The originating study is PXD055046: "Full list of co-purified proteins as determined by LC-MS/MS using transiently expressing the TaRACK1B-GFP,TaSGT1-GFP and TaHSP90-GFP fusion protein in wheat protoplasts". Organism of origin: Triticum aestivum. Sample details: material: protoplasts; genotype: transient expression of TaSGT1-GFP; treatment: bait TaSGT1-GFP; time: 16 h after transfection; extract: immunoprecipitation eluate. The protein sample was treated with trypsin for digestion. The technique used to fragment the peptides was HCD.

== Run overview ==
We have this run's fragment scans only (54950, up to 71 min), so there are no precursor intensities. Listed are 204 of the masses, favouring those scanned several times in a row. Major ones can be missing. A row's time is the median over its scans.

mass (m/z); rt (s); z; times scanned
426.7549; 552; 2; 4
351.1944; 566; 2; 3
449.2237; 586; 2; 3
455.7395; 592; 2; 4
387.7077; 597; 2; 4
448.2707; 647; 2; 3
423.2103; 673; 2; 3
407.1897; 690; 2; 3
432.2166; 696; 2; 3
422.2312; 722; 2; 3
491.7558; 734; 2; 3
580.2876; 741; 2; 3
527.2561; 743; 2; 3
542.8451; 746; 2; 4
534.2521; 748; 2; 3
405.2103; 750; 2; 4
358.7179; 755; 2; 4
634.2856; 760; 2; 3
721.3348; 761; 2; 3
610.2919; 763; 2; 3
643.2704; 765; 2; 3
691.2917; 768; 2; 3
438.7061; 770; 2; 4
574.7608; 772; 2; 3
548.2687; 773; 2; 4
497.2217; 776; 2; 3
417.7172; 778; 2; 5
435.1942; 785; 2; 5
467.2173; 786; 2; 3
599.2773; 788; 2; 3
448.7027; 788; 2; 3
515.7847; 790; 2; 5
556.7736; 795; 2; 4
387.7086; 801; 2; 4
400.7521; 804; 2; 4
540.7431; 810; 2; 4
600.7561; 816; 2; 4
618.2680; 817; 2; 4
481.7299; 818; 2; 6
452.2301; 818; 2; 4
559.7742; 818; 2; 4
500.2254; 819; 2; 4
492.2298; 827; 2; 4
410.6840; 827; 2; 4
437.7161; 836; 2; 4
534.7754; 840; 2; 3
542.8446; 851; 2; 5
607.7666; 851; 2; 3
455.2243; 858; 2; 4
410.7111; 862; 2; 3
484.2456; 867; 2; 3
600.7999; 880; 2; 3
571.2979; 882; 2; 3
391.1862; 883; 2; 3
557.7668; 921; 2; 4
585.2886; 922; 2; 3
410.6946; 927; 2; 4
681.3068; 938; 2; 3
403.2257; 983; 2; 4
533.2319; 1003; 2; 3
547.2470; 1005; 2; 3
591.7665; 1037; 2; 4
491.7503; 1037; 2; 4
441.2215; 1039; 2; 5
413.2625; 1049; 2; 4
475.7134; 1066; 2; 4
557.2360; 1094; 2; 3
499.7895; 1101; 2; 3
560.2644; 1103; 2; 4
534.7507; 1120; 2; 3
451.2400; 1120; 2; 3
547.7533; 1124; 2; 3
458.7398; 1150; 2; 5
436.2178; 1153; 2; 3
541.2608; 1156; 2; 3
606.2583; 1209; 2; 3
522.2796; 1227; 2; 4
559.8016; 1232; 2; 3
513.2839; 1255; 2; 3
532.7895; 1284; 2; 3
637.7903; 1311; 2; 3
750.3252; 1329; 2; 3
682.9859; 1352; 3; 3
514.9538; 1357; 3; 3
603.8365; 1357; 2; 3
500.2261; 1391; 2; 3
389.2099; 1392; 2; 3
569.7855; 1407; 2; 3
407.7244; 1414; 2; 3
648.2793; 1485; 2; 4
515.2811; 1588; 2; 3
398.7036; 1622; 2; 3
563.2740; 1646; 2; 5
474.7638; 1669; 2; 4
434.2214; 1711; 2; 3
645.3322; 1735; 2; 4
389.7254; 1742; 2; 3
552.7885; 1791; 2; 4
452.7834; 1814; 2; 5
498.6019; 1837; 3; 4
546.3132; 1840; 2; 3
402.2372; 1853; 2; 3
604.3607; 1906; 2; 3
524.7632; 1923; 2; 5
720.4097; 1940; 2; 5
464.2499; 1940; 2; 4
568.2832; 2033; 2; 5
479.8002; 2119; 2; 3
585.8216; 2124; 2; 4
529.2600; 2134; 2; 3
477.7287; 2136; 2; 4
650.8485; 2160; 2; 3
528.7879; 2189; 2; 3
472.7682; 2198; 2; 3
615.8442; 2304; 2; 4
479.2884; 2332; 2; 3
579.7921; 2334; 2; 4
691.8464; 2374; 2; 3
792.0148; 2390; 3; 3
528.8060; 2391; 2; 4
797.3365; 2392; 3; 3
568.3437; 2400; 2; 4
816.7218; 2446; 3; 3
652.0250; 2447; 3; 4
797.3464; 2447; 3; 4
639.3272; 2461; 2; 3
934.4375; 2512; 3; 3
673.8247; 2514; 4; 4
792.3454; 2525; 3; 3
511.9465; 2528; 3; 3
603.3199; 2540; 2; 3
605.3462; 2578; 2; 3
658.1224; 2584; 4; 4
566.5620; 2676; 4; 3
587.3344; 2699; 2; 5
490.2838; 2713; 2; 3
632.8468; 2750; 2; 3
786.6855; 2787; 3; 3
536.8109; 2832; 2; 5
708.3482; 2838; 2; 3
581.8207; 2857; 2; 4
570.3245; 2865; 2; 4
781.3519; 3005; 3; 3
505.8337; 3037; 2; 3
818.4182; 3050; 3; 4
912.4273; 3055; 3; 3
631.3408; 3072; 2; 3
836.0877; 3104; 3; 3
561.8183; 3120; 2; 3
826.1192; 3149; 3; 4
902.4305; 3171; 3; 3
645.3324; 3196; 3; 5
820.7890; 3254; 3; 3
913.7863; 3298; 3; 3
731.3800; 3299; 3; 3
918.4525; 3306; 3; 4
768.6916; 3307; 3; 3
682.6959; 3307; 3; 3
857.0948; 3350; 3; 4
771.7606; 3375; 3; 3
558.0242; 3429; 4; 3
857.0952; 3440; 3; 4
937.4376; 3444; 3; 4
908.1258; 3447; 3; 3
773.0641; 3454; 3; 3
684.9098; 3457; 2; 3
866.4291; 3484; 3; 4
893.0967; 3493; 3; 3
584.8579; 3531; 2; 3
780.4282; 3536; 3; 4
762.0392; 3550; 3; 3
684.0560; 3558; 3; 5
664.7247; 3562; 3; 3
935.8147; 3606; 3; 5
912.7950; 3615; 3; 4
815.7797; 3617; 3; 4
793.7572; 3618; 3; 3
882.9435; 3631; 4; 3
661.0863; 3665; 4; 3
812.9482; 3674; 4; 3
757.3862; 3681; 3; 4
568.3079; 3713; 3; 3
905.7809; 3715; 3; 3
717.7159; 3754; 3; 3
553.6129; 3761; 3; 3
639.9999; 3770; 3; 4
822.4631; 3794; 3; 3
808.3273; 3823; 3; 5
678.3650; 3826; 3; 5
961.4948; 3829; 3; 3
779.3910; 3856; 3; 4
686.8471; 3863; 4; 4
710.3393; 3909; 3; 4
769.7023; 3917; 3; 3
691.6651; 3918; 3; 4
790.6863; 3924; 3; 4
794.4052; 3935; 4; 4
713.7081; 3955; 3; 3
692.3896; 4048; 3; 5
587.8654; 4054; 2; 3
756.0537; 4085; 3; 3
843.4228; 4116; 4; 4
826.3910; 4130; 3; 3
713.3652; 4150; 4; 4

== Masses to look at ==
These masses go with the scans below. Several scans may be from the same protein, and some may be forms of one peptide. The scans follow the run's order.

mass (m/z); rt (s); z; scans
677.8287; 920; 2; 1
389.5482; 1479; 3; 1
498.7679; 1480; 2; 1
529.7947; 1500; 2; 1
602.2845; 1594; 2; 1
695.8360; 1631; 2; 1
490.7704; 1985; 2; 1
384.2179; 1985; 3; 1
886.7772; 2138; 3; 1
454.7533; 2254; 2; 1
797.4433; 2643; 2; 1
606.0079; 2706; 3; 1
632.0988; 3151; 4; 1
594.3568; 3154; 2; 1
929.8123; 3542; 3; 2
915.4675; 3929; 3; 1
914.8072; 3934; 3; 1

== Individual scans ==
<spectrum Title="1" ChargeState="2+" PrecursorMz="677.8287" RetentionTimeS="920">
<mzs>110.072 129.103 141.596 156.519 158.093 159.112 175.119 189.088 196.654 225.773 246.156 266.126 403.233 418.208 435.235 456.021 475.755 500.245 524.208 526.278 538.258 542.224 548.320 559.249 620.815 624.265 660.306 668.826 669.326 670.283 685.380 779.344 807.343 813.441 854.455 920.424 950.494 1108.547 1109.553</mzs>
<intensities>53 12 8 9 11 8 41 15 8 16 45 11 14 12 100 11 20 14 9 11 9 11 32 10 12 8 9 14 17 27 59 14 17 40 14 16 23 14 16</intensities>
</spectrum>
Top candidate: DSTTHQHIPYR (90%)
Fragment ions:
110.072	imm. H
158.093	y1-NH3
175.119	y1
189.088	ST internal
266.126	HQ internal
418.208	y3-NH3
435.235	y3
475.755	y7(2+)
500.245	b9-H2O(2+)
524.208	b5-H2O
526.278	y8(2+)
542.224	b5
548.320	y4
668.826	parent-H2O(2+)
669.326	parent-NH3(2+)
670.283	b6
685.380	y5
779.344	a7
807.343	b7
813.441	y6
920.424	b8
950.494	y7

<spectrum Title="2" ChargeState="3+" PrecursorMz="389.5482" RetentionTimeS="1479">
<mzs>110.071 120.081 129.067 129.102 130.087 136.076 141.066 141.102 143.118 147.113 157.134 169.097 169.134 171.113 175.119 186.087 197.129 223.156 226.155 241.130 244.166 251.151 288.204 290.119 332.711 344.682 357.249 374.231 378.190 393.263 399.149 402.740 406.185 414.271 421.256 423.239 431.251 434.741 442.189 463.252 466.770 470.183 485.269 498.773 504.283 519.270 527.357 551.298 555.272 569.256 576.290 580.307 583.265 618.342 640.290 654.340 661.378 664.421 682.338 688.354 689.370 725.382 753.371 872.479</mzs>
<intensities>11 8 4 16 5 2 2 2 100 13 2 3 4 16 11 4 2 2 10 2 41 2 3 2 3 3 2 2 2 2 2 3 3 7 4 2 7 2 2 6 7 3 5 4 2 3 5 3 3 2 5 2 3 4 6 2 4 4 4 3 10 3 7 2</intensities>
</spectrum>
Top candidate: GIAGGM[Oxidation]HIGLPK (99%)
Fragment ions:
110.071	imm. H
129.067	AG internal
129.102	y1-H2O
130.087	y1-NH3
143.118	a2
147.113	y1
171.113	b2
186.087	AGG internal
223.156	HI-CO internal
226.155	y2-H2O
244.166	y2
251.151	HI internal
332.711	y6(2+)
357.249	y3
399.149	GGM[Oxidation]H internal
402.740	y8-CH4SO(2+)
414.271	y4
421.256	HIGL internal
431.251	y9-CH4SO(2+)
434.741	y8(2+)
463.252	y9(2+)
466.770	y10-CH4SO(2+)
498.773	y10(2+)
527.357	y5
576.290	b7-CH4SO
640.290	b7
664.421	y6
689.370	b8-CH4SO
725.382	a8
753.371	b8

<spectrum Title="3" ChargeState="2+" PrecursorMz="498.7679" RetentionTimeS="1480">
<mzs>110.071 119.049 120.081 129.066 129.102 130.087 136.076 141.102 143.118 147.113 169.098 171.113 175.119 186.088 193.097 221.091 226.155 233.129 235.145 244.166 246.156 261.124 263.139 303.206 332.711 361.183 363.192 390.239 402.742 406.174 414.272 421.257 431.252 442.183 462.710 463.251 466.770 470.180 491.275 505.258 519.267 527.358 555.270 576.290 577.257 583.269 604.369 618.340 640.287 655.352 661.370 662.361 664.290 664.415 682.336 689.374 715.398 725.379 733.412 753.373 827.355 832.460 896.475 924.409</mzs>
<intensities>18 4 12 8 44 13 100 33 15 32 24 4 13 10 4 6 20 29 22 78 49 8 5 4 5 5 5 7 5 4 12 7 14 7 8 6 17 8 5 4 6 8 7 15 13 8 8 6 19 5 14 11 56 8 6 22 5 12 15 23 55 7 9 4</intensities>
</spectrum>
Against scan 2, this peptide measures about 170.10 Da lighter. The peaks in common include that scan's y1, y2, y4, y5, y6, y6(2+) and y9(2+). Moved by the same mass: scan 2's b7 to 470.180 (b5 here), b8 to 583.269 (b6 here).
Top candidate: AGGM[Oxidation]HIGLPK (99%)
Fragment ions:
110.071	imm. H
129.066	b2
129.102	y1-H2O
130.087	y1-NH3
147.113	y1
186.088	b3
226.155	y2-H2O
244.166	y2
332.711	y6(2+)
414.272	y4
421.257	HIGL internal
431.252	y9-CH4SO(2+)
463.251	y9(2+)
466.770	parent-CH4SO(2+)
470.180	b5
519.267	b6-CH4SO
527.358	y5
555.270	a6
576.290	b7-CH4SO
583.269	b6
640.287	b7
664.415	y6
689.374	b8-CH4SO
725.379	a8
753.373	b8

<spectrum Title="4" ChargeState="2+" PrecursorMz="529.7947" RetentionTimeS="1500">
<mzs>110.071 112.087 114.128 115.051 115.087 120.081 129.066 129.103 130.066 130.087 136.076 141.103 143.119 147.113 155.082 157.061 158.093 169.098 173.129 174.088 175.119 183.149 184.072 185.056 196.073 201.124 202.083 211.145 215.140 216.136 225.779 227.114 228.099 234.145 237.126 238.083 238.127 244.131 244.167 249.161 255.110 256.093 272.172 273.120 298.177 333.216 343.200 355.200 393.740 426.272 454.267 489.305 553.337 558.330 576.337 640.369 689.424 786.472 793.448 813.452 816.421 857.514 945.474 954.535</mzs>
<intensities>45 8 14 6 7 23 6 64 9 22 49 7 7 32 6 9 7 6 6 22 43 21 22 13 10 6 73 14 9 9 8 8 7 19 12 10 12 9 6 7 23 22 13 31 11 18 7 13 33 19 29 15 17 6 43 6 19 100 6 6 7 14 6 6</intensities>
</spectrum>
Top candidate: NSAPLSGVVSK (99%)
Fragment ions:
129.103	y1-H2O
130.087	y1-NH3
141.103	AP-CO internal
147.113	y1
169.098	AP internal
173.129	LS-CO internal
174.088	a2
183.149	PL-CO internal
184.072	b2-H2O
185.056	b2-NH3
201.124	LS internal
202.083	b2
211.145	PL internal
216.136	y2-H2O
234.145	y2
244.131	SGV internal
255.110	b3-H2O
256.093	b3-NH3
273.120	b3
298.177	PLS internal
333.216	y3
343.200	SGVV internal
355.200	PLSG internal
393.740	y8(2+)
454.267	PLSGV internal
489.305	y5
553.337	PLSGVV internal
558.330	y6-H2O
576.337	y6
689.424	y7
786.472	y8
857.514	y9

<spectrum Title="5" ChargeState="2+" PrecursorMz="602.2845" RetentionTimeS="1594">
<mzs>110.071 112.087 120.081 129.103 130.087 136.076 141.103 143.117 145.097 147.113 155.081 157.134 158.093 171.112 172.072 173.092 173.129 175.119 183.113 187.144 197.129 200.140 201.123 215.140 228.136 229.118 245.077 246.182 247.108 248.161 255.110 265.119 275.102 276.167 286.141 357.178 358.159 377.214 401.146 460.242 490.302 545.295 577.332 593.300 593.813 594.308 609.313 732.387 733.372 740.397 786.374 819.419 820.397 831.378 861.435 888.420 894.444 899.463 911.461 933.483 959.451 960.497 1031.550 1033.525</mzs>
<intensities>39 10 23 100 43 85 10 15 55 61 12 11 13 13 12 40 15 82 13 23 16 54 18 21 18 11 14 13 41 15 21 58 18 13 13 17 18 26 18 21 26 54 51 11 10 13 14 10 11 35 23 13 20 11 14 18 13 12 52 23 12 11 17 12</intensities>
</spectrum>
Top candidate: EYGNYSITTR (99%)
Fragment ions:
112.087	imm. R-NH3
136.076	imm. Y
158.093	y1-NH3
175.119	y1
265.119	a2
275.102	b2-H2O
276.167	y2
377.214	y3
490.302	y4
577.332	y5
740.397	y6
911.461	y8

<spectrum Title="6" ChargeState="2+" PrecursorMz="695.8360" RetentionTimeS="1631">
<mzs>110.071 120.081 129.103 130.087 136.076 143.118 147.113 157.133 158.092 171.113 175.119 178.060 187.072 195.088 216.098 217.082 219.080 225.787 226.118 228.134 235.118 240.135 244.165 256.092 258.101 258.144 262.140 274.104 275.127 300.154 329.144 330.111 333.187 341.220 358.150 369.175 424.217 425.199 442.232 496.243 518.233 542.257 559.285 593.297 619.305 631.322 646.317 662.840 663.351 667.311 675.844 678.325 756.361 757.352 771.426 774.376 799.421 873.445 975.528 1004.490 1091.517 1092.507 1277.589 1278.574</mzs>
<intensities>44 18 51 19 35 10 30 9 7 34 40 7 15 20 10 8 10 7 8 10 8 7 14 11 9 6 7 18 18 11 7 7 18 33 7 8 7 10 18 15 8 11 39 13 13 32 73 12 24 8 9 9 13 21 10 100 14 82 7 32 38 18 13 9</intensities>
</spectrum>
Top candidate: LGESMVQSPEGTR (99%)
Fragment ions:
143.118	a2
158.092	y1-NH3
171.113	b2
175.119	y1
187.072	GE internal
216.098	QS internal
217.082	ES internal
219.080	SM internal
228.134	VQ internal
256.092	GES-H2O internal
274.104	GES internal
300.154	b3
333.187	y3
369.175	b4-H2O
518.233	b5
542.257	y5-NH3
559.285	y5
646.317	y6
756.361	y7-H2O
757.352	y7-NH3
774.376	y7
873.445	y8
1004.490	y9
1091.517	y10
1277.589	y12

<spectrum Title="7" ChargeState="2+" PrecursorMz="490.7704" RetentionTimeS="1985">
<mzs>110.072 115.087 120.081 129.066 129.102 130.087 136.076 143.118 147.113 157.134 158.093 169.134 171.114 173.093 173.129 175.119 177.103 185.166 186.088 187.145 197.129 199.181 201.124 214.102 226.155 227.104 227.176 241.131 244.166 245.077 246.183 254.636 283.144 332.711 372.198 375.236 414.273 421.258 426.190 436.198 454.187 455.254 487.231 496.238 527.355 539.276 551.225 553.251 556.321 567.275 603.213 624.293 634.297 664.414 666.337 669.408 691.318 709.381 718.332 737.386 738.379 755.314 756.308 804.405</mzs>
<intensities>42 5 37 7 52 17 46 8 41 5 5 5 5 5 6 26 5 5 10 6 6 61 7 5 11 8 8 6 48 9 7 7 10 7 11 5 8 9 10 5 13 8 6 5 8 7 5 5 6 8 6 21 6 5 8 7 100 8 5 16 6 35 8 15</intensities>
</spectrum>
Compared with scan 3, the neutral mass is about 16.00 Da lighter. Shared peaks include that scan's b2, b3, y1, y2, y4, y5, y6 and y6(2+). Moved by the same mass, divided by the ion's charge: that scan's b5 to 454.187, b6 to 567.275, b7 to 624.293, y9(2+) to 455.254.
Top candidate: AGGMHIGLPK (99%)
Fragment ions:
110.072	imm. H
129.066	b2
129.102	y1-H2O
130.087	y1-NH3
147.113	y1
158.093	a3
186.088	b3
226.155	y2-H2O
244.166	y2
332.711	y6(2+)
414.273	y4
421.258	HIGL internal
426.190	a5
454.187	b5
455.254	y9(2+)
527.355	y5
539.276	a6
567.275	b6
624.293	b7
664.414	y6

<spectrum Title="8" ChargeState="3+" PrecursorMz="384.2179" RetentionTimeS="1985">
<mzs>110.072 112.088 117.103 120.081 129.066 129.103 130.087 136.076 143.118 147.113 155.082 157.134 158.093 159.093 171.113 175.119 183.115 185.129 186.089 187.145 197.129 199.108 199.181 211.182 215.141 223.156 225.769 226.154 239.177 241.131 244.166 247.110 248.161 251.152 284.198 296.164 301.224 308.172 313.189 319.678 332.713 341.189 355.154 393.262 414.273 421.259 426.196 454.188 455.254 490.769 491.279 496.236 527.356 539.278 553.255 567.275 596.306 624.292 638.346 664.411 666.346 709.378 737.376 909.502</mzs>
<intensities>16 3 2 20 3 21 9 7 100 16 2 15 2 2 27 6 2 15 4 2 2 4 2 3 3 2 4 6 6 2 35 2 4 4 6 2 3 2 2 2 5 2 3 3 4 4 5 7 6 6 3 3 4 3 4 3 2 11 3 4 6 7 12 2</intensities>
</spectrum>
Compared with scan 2, the neutral mass is about 15.99 Da lighter. Recurring here: scan 2's b2, y1, y2, y4, y5, y6 and y6(2+). Shifted by that mass, divided by the ion's charge: that scan's b7 to 624.292, b8 to 737.376, y9(2+) to 455.254, y10(2+) to 490.769.
Top candidate: GIAGGMHIGLPK (99%)
Fragment ions:
110.072	imm. H
129.066	AG internal
129.103	y1-H2O
130.087	y1-NH3
143.118	a2
147.113	y1
157.134	IA-CO internal
171.113	b2
185.129	IA internal
186.089	AGG internal
223.156	HI-CO internal
226.154	y2-H2O
244.166	y2
251.152	HI internal
284.198	IGL internal
308.172	HIG internal
332.713	y6(2+)
414.273	y4
421.259	HIGL internal
455.254	y9(2+)
490.769	y10(2+)
527.356	y5
624.292	b7
664.411	y6
737.376	b8
909.502	y9

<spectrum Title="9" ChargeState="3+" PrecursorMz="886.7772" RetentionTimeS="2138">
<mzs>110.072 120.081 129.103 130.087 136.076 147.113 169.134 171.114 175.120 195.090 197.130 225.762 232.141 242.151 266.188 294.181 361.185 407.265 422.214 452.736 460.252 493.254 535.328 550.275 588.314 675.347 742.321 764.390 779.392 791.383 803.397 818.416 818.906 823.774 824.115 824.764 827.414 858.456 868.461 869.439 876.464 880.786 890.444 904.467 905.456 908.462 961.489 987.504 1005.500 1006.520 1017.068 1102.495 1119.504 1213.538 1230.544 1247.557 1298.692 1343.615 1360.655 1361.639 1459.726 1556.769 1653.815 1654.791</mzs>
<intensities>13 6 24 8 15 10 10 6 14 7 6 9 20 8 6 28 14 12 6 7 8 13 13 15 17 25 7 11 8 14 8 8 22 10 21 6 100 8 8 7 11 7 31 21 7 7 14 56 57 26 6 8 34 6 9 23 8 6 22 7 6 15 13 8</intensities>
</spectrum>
Top candidate: VAGHGAGPSGLTPPVLQNDSQSGAVEGR (99%)
Fragment ions:
110.072	imm. H
169.134	PV-CO internal
171.114	b2
175.120	y1
195.090	GH internal
197.130	PV internal
232.141	y2
242.151	LQ internal
294.181	PPV internal
361.185	y3
407.265	PPVL internal
422.214	b5
452.736	b11(2+)
460.252	y4
493.254	b6
535.328	PPVLQ internal
550.275	b7
588.314	y6
675.347	y7
791.383	b10
803.397	y8
818.416	y16-H2O(2+)
818.906	y16-NH3(2+)
827.414	y16(2+)
869.439	y17-NH3(2+)
880.786	parent-H2O(3+)
890.444	y9
904.467	b11
987.504	b12-H2O
1005.500	b12
1006.520	y20(2+)
1102.495	y11-NH3
1119.504	y11
1230.544	y12-NH3
1247.557	y12
1298.692	b15
1343.615	y13-NH3
1360.655	y13
1459.726	y14
1556.769	y15
1653.815	y16

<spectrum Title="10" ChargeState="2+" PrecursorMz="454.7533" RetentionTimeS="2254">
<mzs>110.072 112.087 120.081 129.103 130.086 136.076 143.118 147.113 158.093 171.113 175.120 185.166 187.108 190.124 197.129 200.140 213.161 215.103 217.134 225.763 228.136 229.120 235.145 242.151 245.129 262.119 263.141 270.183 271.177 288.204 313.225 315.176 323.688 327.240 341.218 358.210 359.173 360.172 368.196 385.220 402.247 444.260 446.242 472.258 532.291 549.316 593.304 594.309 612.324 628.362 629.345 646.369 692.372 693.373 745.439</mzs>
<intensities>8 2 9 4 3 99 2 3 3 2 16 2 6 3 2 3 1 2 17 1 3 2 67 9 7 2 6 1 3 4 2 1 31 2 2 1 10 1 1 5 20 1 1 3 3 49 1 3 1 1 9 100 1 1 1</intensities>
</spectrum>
Top candidate: YVPFNLR (98%)
Fragment ions:
112.087	imm. R-NH3
120.081	imm. F
136.076	imm. Y
158.093	y1-NH3
175.120	y1
197.129	VP internal
200.140	NL-CO internal
228.136	NL internal
235.145	a2
245.129	b2-H2O
262.119	FN internal
263.141	b2
271.177	y2-NH3
288.204	y2
315.176	y5-NH3(2+)
323.688	y5(2+)
359.173	PFN internal
385.220	y3-NH3
402.247	y3
446.242	parent-NH3(2+)
472.258	PFNL internal
532.291	y4-NH3
549.316	y4
629.345	y5-NH3
646.369	y5
745.439	y6

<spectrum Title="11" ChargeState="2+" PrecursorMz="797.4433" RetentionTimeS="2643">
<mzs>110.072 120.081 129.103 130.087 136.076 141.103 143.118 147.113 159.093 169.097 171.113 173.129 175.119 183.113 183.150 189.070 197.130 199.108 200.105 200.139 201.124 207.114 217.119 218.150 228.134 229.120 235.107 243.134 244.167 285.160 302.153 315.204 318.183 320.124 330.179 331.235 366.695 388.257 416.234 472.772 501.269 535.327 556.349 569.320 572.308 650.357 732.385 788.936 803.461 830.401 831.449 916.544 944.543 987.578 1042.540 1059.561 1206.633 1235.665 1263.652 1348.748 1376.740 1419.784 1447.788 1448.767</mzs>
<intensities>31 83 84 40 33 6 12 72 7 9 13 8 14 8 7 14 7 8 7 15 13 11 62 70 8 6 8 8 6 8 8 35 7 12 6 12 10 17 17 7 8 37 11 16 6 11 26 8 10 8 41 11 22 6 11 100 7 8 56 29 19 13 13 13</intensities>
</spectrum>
Top candidate: RANQVYVIDFGLAK (99%)
Fragment ions:
120.081	imm. F
129.103	y1-H2O
130.087	y1-NH3
136.076	imm. Y
143.118	GL-CO internal
147.113	y1
171.113	GL internal
200.139	y2-H2O
201.124	y2-NH3
218.150	y2
228.134	QV internal
229.120	ID internal
318.183	FGL internal
320.124	DFG internal
331.235	y3
388.257	y4
416.234	b7(2+)
472.772	b8(2+)
535.327	y5
569.320	b5
650.357	y6
732.385	b6
788.936	parent-NH3(2+)
803.461	a7
831.449	b7
916.544	a8
944.543	b8
1042.540	b9-NH3
1059.561	b9
1206.633	b10
1235.665	y11-NH3
1263.652	b11
1348.748	y12-H2O
1376.740	b12
1419.784	y13-H2O
1447.788	b13

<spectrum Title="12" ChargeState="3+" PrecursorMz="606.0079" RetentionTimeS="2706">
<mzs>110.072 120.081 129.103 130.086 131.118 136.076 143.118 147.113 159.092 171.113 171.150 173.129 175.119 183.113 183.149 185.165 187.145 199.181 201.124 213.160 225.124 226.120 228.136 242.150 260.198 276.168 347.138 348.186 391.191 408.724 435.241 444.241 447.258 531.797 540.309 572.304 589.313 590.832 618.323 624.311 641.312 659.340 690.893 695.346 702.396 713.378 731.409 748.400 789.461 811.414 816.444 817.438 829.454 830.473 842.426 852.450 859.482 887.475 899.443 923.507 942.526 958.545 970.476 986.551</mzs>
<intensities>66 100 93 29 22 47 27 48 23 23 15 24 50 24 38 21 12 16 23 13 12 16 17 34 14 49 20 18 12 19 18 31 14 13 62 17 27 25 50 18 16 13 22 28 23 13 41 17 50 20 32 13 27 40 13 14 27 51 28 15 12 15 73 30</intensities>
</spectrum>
Top candidate: RPSTFLNAVVLGNVGSGK (99%)
Fragment ions:
120.081	imm. F
129.103	y1-H2O
130.086	y1-NH3
147.113	y1
348.186	y4
408.724	b7(2+)
435.241	b8-H2O(2+)
444.241	b8(2+)
447.258	y5
589.313	b5
618.323	y7
702.396	b6
731.409	y8
816.444	b7
830.473	y9
859.482	a8
887.475	b8
958.545	a9
986.551	b9

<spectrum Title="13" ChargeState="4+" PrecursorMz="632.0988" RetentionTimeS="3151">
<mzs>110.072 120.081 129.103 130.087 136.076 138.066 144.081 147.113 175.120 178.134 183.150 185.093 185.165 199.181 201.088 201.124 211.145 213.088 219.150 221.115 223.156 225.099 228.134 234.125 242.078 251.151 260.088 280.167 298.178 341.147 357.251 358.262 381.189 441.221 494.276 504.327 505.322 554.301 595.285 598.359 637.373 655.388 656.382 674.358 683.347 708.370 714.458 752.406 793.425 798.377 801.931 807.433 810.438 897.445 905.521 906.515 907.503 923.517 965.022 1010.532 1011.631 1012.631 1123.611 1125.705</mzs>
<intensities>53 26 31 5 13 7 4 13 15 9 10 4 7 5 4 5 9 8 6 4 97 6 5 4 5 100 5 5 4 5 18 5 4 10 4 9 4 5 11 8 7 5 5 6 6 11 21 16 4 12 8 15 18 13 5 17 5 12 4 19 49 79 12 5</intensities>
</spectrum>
Top candidate: KLVQEPDLVGVSHLLVDEIHER (99%)
Fragment ions:
110.072	imm. H
175.120	y1
221.115	y3(2+)
381.189	GVSH internal
441.221	y3
554.301	y4
598.359	b5
674.358	y11(2+)
683.347	y5
752.406	y13(2+)
793.425	y14-NH3(2+)
798.377	y6
801.931	y14(2+)
810.438	b7
897.445	y7
905.521	b8-H2O
923.517	b8
1010.532	y8
1123.611	y9

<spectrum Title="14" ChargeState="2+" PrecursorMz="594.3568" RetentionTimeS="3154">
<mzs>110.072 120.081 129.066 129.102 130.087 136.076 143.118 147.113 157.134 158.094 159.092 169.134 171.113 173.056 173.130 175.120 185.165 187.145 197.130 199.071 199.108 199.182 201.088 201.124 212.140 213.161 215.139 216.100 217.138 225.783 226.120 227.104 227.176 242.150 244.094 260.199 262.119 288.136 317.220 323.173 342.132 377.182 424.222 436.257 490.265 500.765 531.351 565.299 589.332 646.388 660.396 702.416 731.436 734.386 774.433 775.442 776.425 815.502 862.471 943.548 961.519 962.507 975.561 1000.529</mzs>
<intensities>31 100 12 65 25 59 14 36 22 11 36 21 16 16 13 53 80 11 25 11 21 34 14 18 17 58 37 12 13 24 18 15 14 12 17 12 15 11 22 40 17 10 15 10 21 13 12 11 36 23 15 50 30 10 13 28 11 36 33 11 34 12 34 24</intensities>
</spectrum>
Top candidate: VLLMAETIGLK (99%)
Fragment ions:
129.102	y1-H2O
130.087	y1-NH3
147.113	y1
185.165	a2
213.161	b2
260.199	y2
317.220	y3
531.351	y5
660.396	y6
731.436	y7
862.471	y8
975.561	y9

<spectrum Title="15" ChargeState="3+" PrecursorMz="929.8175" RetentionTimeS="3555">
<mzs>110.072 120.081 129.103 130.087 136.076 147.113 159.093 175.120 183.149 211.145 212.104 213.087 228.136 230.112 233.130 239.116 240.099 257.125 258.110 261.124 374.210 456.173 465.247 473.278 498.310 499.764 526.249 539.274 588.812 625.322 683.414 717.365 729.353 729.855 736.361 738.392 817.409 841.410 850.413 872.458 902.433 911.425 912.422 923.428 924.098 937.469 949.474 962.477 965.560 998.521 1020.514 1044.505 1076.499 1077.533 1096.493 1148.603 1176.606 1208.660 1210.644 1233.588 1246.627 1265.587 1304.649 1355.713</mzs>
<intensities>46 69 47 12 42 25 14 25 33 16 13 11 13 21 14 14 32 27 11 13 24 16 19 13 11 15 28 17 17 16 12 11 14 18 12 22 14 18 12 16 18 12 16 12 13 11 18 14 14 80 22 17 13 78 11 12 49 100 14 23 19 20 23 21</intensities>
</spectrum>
Top candidate: VDIHPSSVNAGVQQFPLPYLVYSEK (99%)
Fragment ions:
110.072	imm. H
120.081	imm. F
129.103	y1-H2O
130.087	y1-NH3
136.076	imm. Y
147.113	y1
183.149	PL-CO internal
211.145	PL internal
228.136	VQ internal
233.130	b4(2+)
257.125	QQ internal
261.124	PY internal
374.210	LPY internal
465.247	b4
473.278	PYLV internal
499.764	y8(2+)
526.249	y4
539.274	b11(2+)
588.812	b12(2+)
625.322	y5
683.414	PLPYLV internal
736.361	b7
949.474	b9
998.521	y8
1020.514	b10
1077.533	b11
1148.603	a12
1176.606	b12
1208.660	y10
1304.649	b13
1355.713	y11

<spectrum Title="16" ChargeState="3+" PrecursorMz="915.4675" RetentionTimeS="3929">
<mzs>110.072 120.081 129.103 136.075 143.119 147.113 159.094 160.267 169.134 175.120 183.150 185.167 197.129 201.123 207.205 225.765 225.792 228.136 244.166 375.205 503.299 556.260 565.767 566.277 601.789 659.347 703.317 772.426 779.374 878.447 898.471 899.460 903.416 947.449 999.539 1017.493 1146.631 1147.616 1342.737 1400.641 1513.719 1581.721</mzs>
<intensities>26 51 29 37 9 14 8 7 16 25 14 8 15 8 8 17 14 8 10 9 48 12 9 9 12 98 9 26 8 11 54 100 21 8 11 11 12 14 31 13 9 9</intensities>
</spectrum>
Top candidate: AFHEAFAELGGAAGAPVFNLIPVSGSGR picked at isotope +2 (50%); alternatively AFHEAFAELGGAAGAPVFN[Deamidated]LIPVSGSGR picked at isotope +1 (40%)
Deamidation and a 13C precursor both add about 1 Da.
Fragment ions (best match):
110.072	imm. H
120.081	imm. F
175.120	y1
228.136	LGG internal
375.205	FNL internal
556.260	b5
565.767	b11(2+)
659.347	y7
703.317	b6
772.426	y8
903.416	b8
999.539	y10
1146.631	y11
1342.737	y13
1400.641	b15

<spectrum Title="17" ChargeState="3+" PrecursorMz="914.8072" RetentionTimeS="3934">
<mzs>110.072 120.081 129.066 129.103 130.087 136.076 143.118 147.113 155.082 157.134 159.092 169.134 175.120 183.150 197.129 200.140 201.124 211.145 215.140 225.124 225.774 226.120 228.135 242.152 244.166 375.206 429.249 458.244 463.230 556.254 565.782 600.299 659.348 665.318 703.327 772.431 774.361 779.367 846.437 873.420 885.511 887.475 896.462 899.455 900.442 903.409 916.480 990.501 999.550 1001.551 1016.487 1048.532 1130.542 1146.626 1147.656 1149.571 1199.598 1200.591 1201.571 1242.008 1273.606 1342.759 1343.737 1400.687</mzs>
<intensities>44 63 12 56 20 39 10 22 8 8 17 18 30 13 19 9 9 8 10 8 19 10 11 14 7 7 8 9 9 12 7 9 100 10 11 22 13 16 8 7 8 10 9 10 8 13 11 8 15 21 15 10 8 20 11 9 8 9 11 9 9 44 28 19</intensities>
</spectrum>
Top candidate: AFHEAFAELGGAAGAPVFNLIPVSGSGR (99%)
Fragment ions:
110.072	imm. H
120.081	imm. F
129.066	GA internal
169.134	PV-CO internal
175.120	y1
183.150	IP-CO internal
197.129	PV internal
200.140	NL-CO internal
211.145	IP internal
226.120	GAP internal
228.135	NL internal
375.206	FNL internal
458.244	PVFN internal
463.230	y5
556.254	b5
659.348	y7
665.318	b14(2+)
703.327	b6
772.431	y8
774.361	b7
885.511	y9
903.409	b8
999.550	y10
1016.487	b9
1130.542	b11
1146.626	y11
1201.571	b12
1342.759	y13
1400.687	b15

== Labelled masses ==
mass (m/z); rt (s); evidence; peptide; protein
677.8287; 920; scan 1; DSTTHQHIPYR; -
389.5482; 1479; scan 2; GIAGGM[Oxidation]HIGLPK; Large ribosomal subunit protein uL15/eL18 domain-containing protein (A0A9R1GXB4)
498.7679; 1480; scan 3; AGGM[Oxidation]HIGLPK; Large ribosomal subunit protein uL15/eL18 domain-containing protein (A0A9R1GXB4)
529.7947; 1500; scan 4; NSAPLSGVVSK; rRNA methyltransferase 1, mitochondrial (A0A9R1FK12)
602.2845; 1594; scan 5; EYGNYSITTR; RNA helicase (A0A3B5YVC7)
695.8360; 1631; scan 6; LGESMVQSPEGTR; dynamin GTPase (A0A3B6TMX1)
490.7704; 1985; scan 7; AGGMHIGLPK; Large ribosomal subunit protein uL15/eL18 domain-containing protein (A0A9R1GXB4)
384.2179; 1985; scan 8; GIAGGMHIGLPK; Large ribosomal subunit protein uL15/eL18 domain-containing protein (A0A9R1GXB4)
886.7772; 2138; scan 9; VAGHGAGPSGLTPPVLQNDSQSGAVEGR; non-specific serine/threonine protein kinase (A0A1D5WD85)
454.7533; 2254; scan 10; YVPFNLR; Large ribosomal subunit protein uL15/eL18 domain-containing protein (A0A9R1GXB4)
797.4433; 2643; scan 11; RANQVYVIDFGLAK; non-specific serine/threonine protein kinase (A0A1D5WD85)
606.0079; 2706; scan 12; RPSTFLNAVVLGNVGSGK; dynamin GTPase (A0A3B6TMX1)
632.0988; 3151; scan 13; KLVQEPDLVGVSHLLVDEIHER; RNA helicase (A0A3B5YVC7)
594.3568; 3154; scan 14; VLLMAETIGLK; rRNA methyltransferase 1, mitochondrial (A0A9R1FK12)
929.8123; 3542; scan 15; VDIHPSSVNAGVQQFPLPYLVYSEK; RNA helicase (A0A3B5YVC7)
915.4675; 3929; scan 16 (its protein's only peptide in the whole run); AFHEAFAELGGAAGAPVFNLIPVSGSGR picked at isotope +2 (uncertain); Diphthine--ammonia ligase (A0A3B6PSD7) (rests on one peptide)
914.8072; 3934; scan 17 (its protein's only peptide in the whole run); AFHEAFAELGGAAGAPVFNLIPVSGSGR; Diphthine--ammonia ligase (A0A3B6PSD7) (rests on one peptide)

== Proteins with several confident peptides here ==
- Scans 2, 3, 7, 8 and 10: 3 peptides of Large ribosomal subunit protein uL15/eL18 domain-containing protein (CFC21_062479, A0A9R1GXB4). These scans cover residues 138-156 of its 265 residues.
- Scans 4 and 14: 2 peptides of rRNA methyltransferase 1, mitochondrial (CFC21_042036, A0A9R1FK12). These scans cover residues 340-350 and 432-442 of its 599 residues.
- Scans 5, 13 and 15: 3 peptides of RNA helicase (LOC123120865, A0A3B5YVC7). These scans cover residues 371-392, 498-507 and 909-933 of its 1031 residues.
- Scans 6 and 12: 2 peptides of dynamin GTPase (LOC123163901, A0A3B6TMX1). These scans cover residues 34-51 and 326-338 of its 903 residues.
- Scans 9 and 11: 2 peptides of non-specific serine/threonine protein kinase (LOC123070386, A0A1D5WD85). These scans cover residues 141-154 and 307-334 of its 473 residues.